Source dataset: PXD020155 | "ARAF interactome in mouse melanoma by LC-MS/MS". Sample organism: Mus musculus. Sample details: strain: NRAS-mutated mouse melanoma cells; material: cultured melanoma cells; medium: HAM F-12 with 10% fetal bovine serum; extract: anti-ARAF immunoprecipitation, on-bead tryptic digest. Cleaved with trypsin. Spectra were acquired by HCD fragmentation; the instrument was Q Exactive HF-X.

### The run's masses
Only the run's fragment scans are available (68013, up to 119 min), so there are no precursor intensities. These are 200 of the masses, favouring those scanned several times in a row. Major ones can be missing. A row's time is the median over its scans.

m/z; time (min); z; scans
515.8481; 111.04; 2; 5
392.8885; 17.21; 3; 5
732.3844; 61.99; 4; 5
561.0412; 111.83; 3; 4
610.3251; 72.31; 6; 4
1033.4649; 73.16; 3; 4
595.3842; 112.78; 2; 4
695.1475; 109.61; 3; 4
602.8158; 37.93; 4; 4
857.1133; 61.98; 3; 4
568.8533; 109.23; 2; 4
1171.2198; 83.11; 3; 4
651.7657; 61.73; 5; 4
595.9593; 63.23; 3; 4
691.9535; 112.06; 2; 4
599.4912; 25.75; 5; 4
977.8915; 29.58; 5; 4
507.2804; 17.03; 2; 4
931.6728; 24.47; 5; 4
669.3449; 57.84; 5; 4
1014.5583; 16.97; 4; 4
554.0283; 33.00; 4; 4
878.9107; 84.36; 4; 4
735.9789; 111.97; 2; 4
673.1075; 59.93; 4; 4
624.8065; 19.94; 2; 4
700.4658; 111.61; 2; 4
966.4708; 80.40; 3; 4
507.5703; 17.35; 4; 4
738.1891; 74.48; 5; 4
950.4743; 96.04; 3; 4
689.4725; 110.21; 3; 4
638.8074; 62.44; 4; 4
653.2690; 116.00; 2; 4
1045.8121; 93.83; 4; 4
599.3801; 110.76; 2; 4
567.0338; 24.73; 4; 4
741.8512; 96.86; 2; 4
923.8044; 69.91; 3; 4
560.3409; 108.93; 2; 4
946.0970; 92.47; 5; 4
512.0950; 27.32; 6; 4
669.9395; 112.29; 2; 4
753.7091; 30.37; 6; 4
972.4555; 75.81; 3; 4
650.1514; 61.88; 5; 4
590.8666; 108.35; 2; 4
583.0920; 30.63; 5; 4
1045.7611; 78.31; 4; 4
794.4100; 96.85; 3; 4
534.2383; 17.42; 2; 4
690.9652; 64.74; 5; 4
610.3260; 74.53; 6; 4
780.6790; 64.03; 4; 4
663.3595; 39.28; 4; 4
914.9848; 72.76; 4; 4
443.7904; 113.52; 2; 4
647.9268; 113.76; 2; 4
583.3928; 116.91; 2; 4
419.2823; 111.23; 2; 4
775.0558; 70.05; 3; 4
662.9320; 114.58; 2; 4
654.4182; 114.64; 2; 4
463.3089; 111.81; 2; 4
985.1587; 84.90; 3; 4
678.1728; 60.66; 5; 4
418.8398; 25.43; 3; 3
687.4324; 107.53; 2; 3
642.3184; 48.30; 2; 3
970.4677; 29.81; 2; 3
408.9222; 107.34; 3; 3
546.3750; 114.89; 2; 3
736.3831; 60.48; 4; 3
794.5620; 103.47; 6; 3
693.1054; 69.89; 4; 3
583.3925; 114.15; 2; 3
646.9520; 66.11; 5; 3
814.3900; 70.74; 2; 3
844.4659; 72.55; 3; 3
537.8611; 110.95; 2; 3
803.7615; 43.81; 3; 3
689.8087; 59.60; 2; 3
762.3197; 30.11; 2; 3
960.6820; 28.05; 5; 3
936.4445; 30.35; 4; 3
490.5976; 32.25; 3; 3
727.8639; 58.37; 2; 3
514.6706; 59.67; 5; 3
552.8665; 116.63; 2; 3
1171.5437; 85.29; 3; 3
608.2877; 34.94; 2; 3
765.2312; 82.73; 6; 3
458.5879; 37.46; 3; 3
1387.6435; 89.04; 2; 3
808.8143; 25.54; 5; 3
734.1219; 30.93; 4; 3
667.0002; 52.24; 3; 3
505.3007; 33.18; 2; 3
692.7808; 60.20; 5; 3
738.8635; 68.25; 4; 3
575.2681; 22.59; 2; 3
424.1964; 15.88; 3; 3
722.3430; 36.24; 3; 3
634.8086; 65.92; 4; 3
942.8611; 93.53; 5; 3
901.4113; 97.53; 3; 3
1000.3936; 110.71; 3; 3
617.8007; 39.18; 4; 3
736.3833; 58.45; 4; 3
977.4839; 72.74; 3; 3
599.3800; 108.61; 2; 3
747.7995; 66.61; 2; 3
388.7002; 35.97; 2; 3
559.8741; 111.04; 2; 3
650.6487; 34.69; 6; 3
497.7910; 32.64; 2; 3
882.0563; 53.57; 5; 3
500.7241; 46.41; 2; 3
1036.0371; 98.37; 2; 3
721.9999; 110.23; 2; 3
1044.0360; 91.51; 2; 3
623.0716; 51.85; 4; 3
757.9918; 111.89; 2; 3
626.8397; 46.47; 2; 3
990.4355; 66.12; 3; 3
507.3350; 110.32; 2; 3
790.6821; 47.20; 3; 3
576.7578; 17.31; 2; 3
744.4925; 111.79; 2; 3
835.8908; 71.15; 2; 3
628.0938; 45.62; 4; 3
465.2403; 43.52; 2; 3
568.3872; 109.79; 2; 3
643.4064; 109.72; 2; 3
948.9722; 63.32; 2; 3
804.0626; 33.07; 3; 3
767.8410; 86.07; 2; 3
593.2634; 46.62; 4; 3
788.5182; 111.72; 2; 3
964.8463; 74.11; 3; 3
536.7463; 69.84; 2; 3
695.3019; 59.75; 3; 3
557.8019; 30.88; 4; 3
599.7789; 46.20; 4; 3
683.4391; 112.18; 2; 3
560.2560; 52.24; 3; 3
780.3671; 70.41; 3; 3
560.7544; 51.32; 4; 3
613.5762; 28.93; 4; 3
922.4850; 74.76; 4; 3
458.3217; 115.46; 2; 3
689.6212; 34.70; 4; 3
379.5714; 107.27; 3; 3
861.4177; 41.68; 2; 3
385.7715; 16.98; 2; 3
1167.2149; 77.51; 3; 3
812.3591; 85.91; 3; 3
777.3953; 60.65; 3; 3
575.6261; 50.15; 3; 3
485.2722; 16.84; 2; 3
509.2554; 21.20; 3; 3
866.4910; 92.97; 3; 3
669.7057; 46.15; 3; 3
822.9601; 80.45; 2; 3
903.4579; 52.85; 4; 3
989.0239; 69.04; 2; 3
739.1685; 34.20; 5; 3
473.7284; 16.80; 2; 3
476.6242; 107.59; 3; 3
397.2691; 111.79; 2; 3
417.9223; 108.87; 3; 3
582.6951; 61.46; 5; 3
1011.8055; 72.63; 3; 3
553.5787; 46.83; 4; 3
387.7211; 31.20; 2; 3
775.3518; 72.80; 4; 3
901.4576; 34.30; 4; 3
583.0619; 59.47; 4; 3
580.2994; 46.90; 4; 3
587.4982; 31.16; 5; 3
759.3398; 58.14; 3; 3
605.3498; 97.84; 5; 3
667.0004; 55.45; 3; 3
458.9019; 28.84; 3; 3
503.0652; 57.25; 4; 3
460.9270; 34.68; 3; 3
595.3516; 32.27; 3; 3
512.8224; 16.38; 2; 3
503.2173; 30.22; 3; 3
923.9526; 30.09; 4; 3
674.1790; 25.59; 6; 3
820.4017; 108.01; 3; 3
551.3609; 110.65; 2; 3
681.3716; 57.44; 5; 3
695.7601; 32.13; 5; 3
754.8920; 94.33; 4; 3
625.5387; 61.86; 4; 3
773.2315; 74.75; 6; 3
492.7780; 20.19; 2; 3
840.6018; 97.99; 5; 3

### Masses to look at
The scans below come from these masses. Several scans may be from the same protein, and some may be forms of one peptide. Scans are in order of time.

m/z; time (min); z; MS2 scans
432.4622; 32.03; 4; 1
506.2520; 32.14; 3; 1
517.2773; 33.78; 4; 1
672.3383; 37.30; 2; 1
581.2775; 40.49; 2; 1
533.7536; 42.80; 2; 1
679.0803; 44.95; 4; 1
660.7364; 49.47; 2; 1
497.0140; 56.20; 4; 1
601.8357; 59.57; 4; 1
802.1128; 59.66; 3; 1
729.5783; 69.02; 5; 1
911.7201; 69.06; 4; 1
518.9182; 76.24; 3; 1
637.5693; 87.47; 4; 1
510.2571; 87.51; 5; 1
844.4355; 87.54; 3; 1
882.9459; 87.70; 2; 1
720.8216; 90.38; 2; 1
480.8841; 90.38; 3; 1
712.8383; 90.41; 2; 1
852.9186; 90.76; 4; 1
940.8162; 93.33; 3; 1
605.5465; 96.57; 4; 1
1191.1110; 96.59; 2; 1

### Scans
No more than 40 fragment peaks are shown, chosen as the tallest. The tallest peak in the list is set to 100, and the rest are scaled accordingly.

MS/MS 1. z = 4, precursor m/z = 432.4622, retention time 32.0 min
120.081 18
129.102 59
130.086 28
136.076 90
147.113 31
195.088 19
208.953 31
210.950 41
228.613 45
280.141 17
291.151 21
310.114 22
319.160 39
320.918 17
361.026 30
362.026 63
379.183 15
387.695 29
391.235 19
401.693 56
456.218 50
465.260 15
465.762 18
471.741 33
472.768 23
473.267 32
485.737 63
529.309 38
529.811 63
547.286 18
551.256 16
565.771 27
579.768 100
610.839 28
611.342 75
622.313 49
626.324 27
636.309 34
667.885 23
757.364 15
Match: MRRDGWPAMGIHGDK 0.99
Assigned peaks:
y1-H2O+	129.102
y1-NH3+	130.086
y1+	147.113
y4++	228.613
b4++	280.141
int. HGD	310.114
y3+	319.160
y7++	379.183
b6++	401.693
y4+	456.218
b8++	485.737
b9++	551.256
b10++	579.768
y6+	626.324
b11++	636.309
y7+	757.364

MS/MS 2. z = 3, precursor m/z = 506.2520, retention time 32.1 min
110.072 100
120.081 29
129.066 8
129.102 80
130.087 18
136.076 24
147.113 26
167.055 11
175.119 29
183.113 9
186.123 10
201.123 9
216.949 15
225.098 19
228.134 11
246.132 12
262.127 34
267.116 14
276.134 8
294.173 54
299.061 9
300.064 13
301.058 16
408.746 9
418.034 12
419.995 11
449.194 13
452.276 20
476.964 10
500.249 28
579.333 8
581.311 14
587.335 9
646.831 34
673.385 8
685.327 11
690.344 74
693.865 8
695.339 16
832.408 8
Match: HSMVNVFDGRAQR 0.90
Assigned peaks:
immonium H	110.072
immonium F	120.081
y1+	175.119
b2+	225.098
y5++	294.173
parent-H2O+++	500.249
y10++	581.311
y5+	587.335
y11++	646.831
y12++	690.344
y7-NH3+	832.408

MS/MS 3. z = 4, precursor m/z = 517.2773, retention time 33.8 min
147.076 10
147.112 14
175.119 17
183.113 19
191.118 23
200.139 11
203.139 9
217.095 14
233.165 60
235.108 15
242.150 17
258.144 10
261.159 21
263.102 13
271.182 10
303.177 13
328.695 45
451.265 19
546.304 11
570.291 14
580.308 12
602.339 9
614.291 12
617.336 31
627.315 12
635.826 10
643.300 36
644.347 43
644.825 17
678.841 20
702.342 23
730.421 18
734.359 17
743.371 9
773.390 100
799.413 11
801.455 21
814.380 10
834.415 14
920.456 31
Match: QVLQLQASHKESEEALQK 0.60
Assigned peaks:
y1+	147.112
a2+	200.139
y2-NH3+	258.144
b4-H2O+	451.265
y12++	678.841
y13-NH3++	734.359
y14++	799.413

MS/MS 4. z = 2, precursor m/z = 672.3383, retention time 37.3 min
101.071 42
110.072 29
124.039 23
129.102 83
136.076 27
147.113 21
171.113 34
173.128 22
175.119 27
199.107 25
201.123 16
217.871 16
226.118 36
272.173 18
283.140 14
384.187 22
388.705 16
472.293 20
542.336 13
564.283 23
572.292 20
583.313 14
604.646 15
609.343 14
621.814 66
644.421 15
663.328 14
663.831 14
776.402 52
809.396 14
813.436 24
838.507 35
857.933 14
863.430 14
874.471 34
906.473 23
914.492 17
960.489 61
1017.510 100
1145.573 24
Match: LSNDTGFHSLPR 0.99
Assigned peaks:
immonium H	110.072
a2+	173.128
y1+	175.119
b2+	201.123
y2+	272.173
y4+	472.293
y5+	609.343
parent-H2O++	663.328
parent-NH3++	663.831
y7+	813.436
y8+	914.492

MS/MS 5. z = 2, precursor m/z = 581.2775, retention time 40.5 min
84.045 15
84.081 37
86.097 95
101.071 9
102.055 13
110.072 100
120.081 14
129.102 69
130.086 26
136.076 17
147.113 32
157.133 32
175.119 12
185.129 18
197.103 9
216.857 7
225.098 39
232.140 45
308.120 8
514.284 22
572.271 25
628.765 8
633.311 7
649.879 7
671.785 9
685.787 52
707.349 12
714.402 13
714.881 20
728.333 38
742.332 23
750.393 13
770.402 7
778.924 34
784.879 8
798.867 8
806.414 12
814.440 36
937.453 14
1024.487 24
Against scan 2, this peptide measures about 355.19 Da lighter. Shared peaks include scan 2's b2+ and y1+. Moved by the same mass: scan 2's y5+ to 232.140 (y2+ here).
Match: HSMVNVFDGR 0.99
Assigned peaks:
immonium H	110.072
immonium F	120.081
y1+	175.119
a2+	197.103
b2+	225.098
y2+	232.140
parent-H2O++	572.271
y6+	707.349
y7+	806.414
y8+	937.453
y9+	1024.487

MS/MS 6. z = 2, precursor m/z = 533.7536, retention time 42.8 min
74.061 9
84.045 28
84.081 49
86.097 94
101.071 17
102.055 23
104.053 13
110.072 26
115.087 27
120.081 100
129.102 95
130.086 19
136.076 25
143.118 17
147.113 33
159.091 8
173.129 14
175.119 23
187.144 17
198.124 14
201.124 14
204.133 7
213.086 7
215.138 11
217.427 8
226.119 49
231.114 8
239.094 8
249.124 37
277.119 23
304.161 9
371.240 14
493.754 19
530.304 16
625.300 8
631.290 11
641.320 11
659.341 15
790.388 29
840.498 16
Match: FEMEQNLR 0.98
Assigned peaks:
immonium E-H2O	84.045
immonium L/I	86.097
immonium Q	101.071
immonium E	102.055
immonium M	104.053
immonium F	120.081
y1+	175.119
a2+	249.124
b2+	277.119
y4+	530.304
y5+	659.341
y6+	790.388

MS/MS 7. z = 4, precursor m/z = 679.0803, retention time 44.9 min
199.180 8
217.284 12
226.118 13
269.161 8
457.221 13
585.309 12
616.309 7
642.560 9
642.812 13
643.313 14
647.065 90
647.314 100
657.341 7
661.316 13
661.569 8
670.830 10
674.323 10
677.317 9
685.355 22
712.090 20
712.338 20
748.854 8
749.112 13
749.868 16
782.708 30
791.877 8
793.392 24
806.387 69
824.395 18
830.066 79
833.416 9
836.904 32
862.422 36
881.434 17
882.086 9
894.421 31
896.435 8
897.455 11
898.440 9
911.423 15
Match: AGPAASRESVDSSEAEERSLQHMLR 0.99
Assigned peaks:
b3+	226.118
y9++	585.309
y23++++	647.065
y23++++ iso1	647.314
y24++++	661.316
y24++++ iso1	661.569
b20+++	677.317
y11++	685.355
y12++	749.868
y20+++	782.708
y13++	793.392
y21+++	806.387
y22+++	830.066
y14++	836.904
y23+++	862.422
y24+++	881.434
y15++	894.421

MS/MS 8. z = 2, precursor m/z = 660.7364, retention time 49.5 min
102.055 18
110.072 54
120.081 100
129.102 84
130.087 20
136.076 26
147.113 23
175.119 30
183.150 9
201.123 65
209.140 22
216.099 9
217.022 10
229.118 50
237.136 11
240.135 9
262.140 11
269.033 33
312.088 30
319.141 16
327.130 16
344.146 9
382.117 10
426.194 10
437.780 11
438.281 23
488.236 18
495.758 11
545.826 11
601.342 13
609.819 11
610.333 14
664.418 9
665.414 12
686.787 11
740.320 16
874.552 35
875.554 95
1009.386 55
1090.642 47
Match: unassigned

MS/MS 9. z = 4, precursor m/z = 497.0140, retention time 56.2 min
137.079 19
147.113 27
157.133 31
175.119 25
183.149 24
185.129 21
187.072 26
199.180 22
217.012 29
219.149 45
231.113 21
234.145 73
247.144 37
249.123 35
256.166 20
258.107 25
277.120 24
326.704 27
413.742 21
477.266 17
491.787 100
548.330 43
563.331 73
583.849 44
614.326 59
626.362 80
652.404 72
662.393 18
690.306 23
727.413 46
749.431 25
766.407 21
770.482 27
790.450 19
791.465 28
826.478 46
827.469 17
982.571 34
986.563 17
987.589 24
Match: VFEANEEALGVVLHKDSK 0.99
Assigned peaks:
y1+	147.113
int. AL-CO	157.133
int. AL	185.129
a2+	219.149
y2+	234.145
b2+	247.144
int. FE-CO	249.123
int. GVV	256.166
int. FE	277.120
y7++	413.742
y4+	477.266
y9++	491.787
y10++	548.330
y11++	583.849
y5+	614.326
b6+	690.306
y6+	727.413
y7+	826.478
y9+	982.571

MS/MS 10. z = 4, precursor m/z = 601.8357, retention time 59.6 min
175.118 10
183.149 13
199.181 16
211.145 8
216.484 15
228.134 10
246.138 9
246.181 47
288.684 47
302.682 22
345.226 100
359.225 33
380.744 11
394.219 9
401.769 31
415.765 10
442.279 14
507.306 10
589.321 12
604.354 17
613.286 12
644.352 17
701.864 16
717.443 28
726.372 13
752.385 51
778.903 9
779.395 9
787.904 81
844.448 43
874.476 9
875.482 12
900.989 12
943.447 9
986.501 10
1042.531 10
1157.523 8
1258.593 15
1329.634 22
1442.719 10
Match: HGKAPILIATDVASRGLDVEDVK 0.90
Assigned peaks:
int. PI-CO	183.149
int. PI	211.145
b5++	246.138
y2+	246.181
b6++	302.682
b7++	359.225
b4+	394.219
b8++	415.765
b9-H2O++	442.279
y5+	589.321
b6+	604.354
y12++	644.352
y13++	701.864
b7+	717.443
y14++	752.385
y15-H2O++	778.903
y15-NH3++	779.395
y15++	787.904
y16++	844.448
y17++	900.989

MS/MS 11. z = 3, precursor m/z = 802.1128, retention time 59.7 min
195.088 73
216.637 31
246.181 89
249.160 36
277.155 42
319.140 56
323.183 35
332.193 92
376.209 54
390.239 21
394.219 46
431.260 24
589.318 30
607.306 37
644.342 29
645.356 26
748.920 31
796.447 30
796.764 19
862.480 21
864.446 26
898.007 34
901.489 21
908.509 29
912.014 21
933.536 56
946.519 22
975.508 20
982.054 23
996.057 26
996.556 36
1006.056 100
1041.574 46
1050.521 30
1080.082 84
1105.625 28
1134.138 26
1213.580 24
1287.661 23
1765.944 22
Same neutral mass as scan 10, in a different charge state and at about the same time. Shared peaks include that scan's b4+, y2+, y5+ and y12++.
Match: HGKAPILIATDVASRGLDVEDVK 0.90
Assigned peaks:
b2+	195.088
y2+	246.181
b3+	323.183
b4-H2O+	376.209
b4+	394.219
y5+	589.318
y12++	644.342
b18++	908.509
y19++	1006.056
y20++	1041.574
b21++	1080.082
y21++	1105.625
y22++	1134.138

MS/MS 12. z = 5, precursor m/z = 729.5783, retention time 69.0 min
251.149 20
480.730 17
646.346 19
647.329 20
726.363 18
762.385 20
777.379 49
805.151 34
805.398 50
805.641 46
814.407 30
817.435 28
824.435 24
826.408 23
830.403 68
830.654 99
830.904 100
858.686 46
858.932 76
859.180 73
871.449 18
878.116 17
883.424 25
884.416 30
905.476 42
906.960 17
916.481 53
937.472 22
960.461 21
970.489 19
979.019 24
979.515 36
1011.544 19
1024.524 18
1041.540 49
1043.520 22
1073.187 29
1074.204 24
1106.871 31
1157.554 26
Match: IVITGDADIDHDQVLVQAIKEAKEQHPDMSVTK 0.60
Assigned peaks:
y17+++	647.329
y7+	777.379
y14-H2O++	805.398
y14++	814.407
y17++	970.489
y29+++	1073.187
y30+++	1106.871

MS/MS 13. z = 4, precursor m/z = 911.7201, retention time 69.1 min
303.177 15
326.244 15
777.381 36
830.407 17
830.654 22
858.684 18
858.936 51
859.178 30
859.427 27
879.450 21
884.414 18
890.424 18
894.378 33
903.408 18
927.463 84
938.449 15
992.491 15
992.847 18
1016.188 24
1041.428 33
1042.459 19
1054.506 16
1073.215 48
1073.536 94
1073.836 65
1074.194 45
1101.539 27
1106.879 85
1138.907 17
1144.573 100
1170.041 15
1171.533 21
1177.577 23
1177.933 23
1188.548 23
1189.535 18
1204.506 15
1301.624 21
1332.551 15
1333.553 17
Match: IVITGDADIDHDQVLVQAIKEAKEQHPDMSVTK 0.60
Assigned peaks:
b3+	326.244
y7+	777.381
y30++++	830.407
y30++++ iso1	830.654
y31++++	858.684
y31++++ iso1	858.936
y30+++	1106.879
y31+++	1144.573
y10+	1171.533

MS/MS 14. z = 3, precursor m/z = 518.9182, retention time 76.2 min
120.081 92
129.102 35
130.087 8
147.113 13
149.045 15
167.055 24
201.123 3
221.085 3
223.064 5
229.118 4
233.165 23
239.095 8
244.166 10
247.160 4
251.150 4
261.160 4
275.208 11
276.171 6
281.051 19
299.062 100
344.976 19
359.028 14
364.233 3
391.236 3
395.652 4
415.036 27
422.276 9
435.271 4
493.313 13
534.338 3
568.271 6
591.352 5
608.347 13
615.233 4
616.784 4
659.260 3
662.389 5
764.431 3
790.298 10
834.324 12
Match: FLDTAFDLDAFKK with an aluminium ion in place of three protons (+23.958 Da) (unlocalised) 0.90
Assigned peaks:
immonium F	120.081
y1-H2O+	129.102
y1-NH3+	130.087
y1+	147.113
a2+	233.165
y4++	247.160
b2+	261.160
y2+	275.208
y3+	422.276
y4+	493.313
b7+	834.324

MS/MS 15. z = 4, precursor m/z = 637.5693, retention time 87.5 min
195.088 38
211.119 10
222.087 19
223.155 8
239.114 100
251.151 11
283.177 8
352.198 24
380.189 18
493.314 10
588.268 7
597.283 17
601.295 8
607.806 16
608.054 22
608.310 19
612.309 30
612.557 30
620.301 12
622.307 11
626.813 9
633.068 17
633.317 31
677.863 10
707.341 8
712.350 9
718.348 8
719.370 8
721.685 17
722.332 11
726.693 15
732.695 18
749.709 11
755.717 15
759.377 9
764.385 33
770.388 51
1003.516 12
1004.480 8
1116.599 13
Match: THLTELQRFLDTAFDLDAFKK with a calcium ion in place of two protons (+37.947 Da); the site is not settled 0.40
Assigned peaks:
a2+	211.119
int. HL-CO	223.155
b2+	239.114
int. HL	251.151
b3+	352.198
y6++	380.189
y4+	493.314
y10-H2O++	588.268
y10++	597.283
y20++++	612.309
y20++++ iso1	612.557
parent-H2O++++	633.068
parent-NH3++++	633.317
b11++	677.863
b12-H2O++	719.370
y18+++	732.695
y6+	759.377
y19+++	770.388

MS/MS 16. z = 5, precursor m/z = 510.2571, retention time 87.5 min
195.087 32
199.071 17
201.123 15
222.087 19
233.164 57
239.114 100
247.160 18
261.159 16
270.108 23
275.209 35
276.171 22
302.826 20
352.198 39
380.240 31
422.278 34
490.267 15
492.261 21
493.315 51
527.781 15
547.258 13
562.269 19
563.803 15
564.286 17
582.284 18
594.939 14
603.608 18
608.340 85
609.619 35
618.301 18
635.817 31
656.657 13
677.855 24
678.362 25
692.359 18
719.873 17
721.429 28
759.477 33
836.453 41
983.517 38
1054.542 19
Against scan 14, this peptide measures about 992.52 Da heavier. Shared peaks include that scan's y2+, y3+, y4+ and y4++.
Match: THLTELQRFLDTAFDLDAFKK and a calcium ion in place of two protons (+37.947 Da), position not fixed by the fragments 0.90
Assigned peaks:
int. FL-CO	233.164
b2+	239.114
y4++	247.160
int. FL	261.159
y2+	275.209
int. FK	276.171
b3+	352.198
y3+	422.278
b8++	490.267
y8++	492.261
y4+	493.315
y9++	527.781
b9++	563.803
b5-H2O+	564.286
b5+	582.284
y5+	608.340
b15+++	609.619
y15+++	618.301
y6+	721.429
y7+	836.453
y8+	983.517
y9+	1054.542

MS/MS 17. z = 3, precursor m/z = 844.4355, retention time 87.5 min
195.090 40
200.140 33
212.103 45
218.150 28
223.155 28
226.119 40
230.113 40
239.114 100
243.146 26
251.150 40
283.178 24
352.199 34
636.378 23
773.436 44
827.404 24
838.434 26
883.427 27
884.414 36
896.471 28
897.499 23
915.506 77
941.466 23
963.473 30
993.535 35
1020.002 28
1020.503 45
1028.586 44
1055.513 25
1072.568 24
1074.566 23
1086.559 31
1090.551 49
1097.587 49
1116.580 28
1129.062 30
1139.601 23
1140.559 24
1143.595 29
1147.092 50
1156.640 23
Match: THLTELQRFLDTAFDLDAFKK with a sodium ion in place of a proton (+21.982 Da); the site is not settled 0.40
Assigned peaks:
b2+	239.114
b3+	352.199
b7-H2O+	827.404
parent-H2O+++	838.434
b17++	1020.002
b17++ iso1	1020.503
b18++	1055.513
y18++	1090.551
b19++	1129.062
y19++	1147.092

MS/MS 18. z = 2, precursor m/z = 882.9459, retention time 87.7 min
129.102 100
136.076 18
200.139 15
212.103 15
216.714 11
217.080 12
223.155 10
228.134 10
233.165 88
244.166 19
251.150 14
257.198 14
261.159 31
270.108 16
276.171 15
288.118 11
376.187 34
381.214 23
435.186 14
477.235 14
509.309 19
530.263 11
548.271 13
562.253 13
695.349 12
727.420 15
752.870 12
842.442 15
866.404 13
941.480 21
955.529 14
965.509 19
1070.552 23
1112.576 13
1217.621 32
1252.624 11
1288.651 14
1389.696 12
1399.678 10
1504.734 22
Match: FLDTAFDLDAFKKFS 0.99
Assigned peaks:
int. DT	217.080
a2+	233.165
int. KK	257.198
b2+	261.159
int. DTA-H2O	270.108
int. FK	276.171
int. DTA	288.118
b3+	376.187
y3+	381.214
int. DTAF	435.186
b4+	477.235
y4+	509.309
b5-H2O+	530.263
b5+	548.271
y6+	727.420
y13++	752.870
y7+	842.442
y8+	955.529
y9+	1070.552
y10+	1217.621
y11+	1288.651
y12+	1389.696
y13+	1504.734

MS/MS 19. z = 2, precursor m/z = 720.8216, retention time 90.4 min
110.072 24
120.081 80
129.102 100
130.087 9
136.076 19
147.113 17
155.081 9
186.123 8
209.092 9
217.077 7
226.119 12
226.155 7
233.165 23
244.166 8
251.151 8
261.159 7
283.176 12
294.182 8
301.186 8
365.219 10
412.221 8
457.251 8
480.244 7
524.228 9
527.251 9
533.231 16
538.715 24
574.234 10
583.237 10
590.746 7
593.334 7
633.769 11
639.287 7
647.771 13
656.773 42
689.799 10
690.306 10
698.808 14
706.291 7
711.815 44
Match: FLDTAFDLDAFK and a calcium ion in place of two protons (+37.947 Da), position not fixed by the fragments 0.90
Assigned peaks:
immonium F	120.081
y1-H2O+	129.102
y1-NH3+	130.087
y1+	147.113
a2+	233.165
b2+	261.159
y2+	294.182
y3+	365.219
y4+	480.244
y9-H2O++	524.228
y9++	533.231
y10++	590.746
y5+	593.334
parent-H2O++	711.815

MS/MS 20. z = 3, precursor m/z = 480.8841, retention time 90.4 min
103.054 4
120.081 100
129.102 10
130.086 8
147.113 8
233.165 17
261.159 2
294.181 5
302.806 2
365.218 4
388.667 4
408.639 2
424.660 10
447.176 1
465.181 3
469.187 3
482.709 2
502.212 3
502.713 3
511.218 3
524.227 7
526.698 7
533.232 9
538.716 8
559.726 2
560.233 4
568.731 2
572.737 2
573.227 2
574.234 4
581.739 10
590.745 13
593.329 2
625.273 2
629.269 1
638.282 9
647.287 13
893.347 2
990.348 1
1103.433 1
Same neutral mass as scan 19, in a different charge state and at about the same time. A modification may sit on another residue here, which would move the fragments between the two sites. Shared peaks include that scan's b2+, y1+, y2+, y3+, y9++ and y10++.
Match: FLDTAFDLDAFK + a calcium ion in place of two protons (+37.947 Da) (site open) 0.90
Assigned peaks:
immonium F	120.081
y1-H2O+	129.102
y1-NH3+	130.086
y1+	147.113
a2+	233.165
b2+	261.159
y2+	294.181
y3+	365.218
y8++	482.709
y9-H2O++	524.227
y9++	533.232
y10-H2O++	581.739
y10++	590.745
y11-H2O++	638.282
y11++	647.287

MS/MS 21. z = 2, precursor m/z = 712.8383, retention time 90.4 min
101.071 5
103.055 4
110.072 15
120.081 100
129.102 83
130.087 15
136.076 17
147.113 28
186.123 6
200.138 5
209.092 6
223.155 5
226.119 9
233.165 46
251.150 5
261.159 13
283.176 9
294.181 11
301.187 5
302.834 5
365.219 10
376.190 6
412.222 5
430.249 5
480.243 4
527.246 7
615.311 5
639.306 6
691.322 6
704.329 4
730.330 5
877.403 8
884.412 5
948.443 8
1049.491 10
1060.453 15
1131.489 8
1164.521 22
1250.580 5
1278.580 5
Compared with scan 19, the neutral mass is about 15.97 Da lighter. The peaks in common include scan 19's b2+, y1+, y2+, y3+ and y4+.
Match: FLDTAFDLDAFK with a sodium ion in place of a proton (+21.982 Da); the site is not settled 0.90
Assigned peaks:
immonium F	120.081
y1-H2O+	129.102
y1-NH3+	130.087
y1+	147.113
a2+	233.165
b2+	261.159
y2+	294.181
y3+	365.219
b3+	376.190
y4+	480.243
y11++	639.306
parent-NH3++	704.329
y6+	730.330
y7+	877.403
y8+	948.443
y9+	1049.491
b9+	1060.453
b10+	1131.489
y10+	1164.521
b11+	1278.580

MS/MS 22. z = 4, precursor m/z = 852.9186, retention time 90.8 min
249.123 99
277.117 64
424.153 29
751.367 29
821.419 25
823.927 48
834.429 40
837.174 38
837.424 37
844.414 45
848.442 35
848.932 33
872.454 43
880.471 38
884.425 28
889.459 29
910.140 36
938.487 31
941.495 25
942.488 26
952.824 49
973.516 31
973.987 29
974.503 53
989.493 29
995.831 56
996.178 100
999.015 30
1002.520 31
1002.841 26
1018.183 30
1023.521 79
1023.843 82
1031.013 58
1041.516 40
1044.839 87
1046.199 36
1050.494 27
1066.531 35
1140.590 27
Match: FEM(+15.99)EQNLRQGVDADINGLRQVLDNLTM(+15.99)EK 0.90
Assigned peaks:
a2+	249.123
b2+	277.117
b3+	424.153
y6+	751.367
y14++	823.927
y22+++	834.429
y15++	880.471
y24+++	910.140
y25+++	952.824
y17++	973.516
y26+++	995.831
y18-CH4SO++	999.015
y18++	1031.013
y27+++	1044.839

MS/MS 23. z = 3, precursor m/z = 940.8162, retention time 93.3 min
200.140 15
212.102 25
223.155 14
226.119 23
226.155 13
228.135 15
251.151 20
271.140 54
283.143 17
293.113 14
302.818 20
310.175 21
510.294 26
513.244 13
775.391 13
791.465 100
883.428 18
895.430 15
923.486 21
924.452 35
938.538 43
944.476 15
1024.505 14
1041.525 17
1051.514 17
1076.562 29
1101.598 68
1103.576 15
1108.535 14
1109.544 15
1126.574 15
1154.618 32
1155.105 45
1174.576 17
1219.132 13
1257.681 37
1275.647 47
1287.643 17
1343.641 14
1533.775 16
Match: NGVNQGVAYRDIFEGVYFPAISLYK 0.90
Assigned peaks:
int. GVA	228.135
b3+	271.140
y2+	310.175
y4+	510.294
b5+	513.244
y7+	791.465
y8+	938.538
b10-H2O+	1041.525
y18++	1076.562
y9+	1101.598
y20++	1154.618
b11+	1174.576
y11+	1257.681
y22++	1275.647
b12+	1287.643
y13+	1533.775

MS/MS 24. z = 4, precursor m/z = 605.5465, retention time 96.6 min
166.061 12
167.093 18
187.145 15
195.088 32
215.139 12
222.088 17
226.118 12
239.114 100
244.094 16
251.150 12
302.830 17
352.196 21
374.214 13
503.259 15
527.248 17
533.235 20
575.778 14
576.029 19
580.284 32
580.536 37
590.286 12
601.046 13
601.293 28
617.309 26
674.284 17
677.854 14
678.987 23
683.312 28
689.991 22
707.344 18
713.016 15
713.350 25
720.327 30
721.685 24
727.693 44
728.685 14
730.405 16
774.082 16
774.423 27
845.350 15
Match: unknown

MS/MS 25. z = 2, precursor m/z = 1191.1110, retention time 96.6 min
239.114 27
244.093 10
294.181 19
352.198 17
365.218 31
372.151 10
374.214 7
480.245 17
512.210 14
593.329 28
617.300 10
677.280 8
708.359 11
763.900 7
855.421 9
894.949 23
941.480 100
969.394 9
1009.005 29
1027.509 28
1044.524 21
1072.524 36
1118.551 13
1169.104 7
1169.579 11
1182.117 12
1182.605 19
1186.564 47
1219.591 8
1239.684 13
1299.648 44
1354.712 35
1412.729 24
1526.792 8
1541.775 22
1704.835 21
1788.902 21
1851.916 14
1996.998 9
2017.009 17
Compared with scan 19, the neutral mass is about 940.58 Da heavier. Recurring here: scan 19's y2+, y3+, y4+ and y5+.
Match: THLTELQRFLDTAFDLDAFK 0.99
Assigned peaks:
b2+	239.114
y2+	294.181
b3+	352.198
y3+	365.218
y4+	480.245
y5+	593.329
y6+	708.359
b13++	763.900
y7+	855.421
b15++	894.949
b17++	1009.005
y9+	1027.509
b18++	1044.524
parent-NH3++	1182.605
b10+	1239.684
b11+	1354.712
b13+	1526.792
y13-NH3+	1541.775
b15+	1788.902
b17+	2017.009

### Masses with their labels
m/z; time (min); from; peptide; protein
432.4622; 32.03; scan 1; MRRDGWPAMGIHGDK; Ddx5
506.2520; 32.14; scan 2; HSMVNVFDGRAQR; Nhsl1
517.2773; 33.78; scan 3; QVLQLQASHKESEEALQK (uncertain); Rrbp1, if the peptide is right
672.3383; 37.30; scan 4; LSNDTGFHSLPR; Nhsl1
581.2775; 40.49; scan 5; HSMVNVFDGR; Nhsl1
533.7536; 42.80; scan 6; FEMEQNLR; KRT9 of Homo sapiens (or a close relative), a contaminant
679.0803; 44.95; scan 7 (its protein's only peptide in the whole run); AGPAASRESVDSSEAEERSLQHMLR; RIKEN cDNA 5031439G07 gene (B1APX2) (rests on one peptide)
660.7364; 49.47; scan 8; no label; -
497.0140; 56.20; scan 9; VFEANEEALGVVLHKDSK; Timm44
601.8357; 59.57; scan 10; HGKAPILIATDVASRGLDVEDVK; Ddx5
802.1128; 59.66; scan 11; HGKAPILIATDVASRGLDVEDVK; Ddx5
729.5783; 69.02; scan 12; IVITGDADIDHDQVLVQAIKEAKEQHPDMSVTK (uncertain); Epb41, if the peptide is right
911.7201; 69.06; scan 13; IVITGDADIDHDQVLVQAIKEAKEQHPDMSVTK (uncertain); Epb41, if the peptide is right
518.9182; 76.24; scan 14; FLDTAFDLDAFKK with an aluminium ion in place of three protons (+23.958 Da); the site is not settled; Ogdh
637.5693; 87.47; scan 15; THLTELQRFLDTAFDLDAFKK and a calcium ion in place of two protons (+37.947 Da), position not fixed by the fragments (only a guess); Ogdh, if the peptide is right
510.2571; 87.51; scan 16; THLTELQRFLDTAFDLDAFKK + a calcium ion in place of two protons (+37.947 Da) (site open); Ogdh
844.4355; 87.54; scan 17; THLTELQRFLDTAFDLDAFKK + a sodium ion in place of a proton (+21.982 Da) (site open) (only a guess); Ogdh, if the peptide is right
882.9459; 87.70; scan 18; FLDTAFDLDAFKKFS; Ogdh
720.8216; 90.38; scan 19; FLDTAFDLDAFK + a calcium ion in place of two protons (+37.947 Da) (site open); Ogdh
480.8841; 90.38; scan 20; FLDTAFDLDAFK with a calcium ion in place of two protons (+37.947 Da); the site is not settled; Ogdh
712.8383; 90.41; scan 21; FLDTAFDLDAFK plus a sodium ion in place of a proton (+21.982 Da), site not determined; Ogdh
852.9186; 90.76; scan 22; FEM(+15.99)EQNLRQGVDADINGLRQVLDNLTM(+15.99)EK; KRT9 of Homo sapiens (or a close relative), a contaminant
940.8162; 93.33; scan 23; NGVNQGVAYRDIFEGVYFPAISLYK; Ash2l
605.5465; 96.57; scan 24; no label; -
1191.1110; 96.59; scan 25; THLTELQRFLDTAFDLDAFK; Ogdh

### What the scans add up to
- Scans 1, 10 and 11: 2 peptides of Probable ATP-dependent RNA helicase DDX5 (Ddx5, Q61656). These scans cover residues 361-375 and 389-411 of its 614 residues.
- Scans 2, 4 and 5: 3 peptides of NHS-like protein 1 (Nhsl1, Q8CAF4). These scans cover residues 320-331 and 628-640 of its 1587 residues.
- Scans 6 and 22: 2 peptides of Keratin, type I cytoskeletal 9 (KRT9, P35527, Homo sapiens), a common contaminant. These scans cover residues 243-271 of its 623 residues.
- Scans 14, 16, 18, 19, 20, 21 and 25: 5 peptides of 2-oxoglutarate dehydrogenase complex component E1 (Ogdh, Q60597). These scans cover residues 1001-1023 of its 1023 residues. Scans 15 and 17 may belong here too.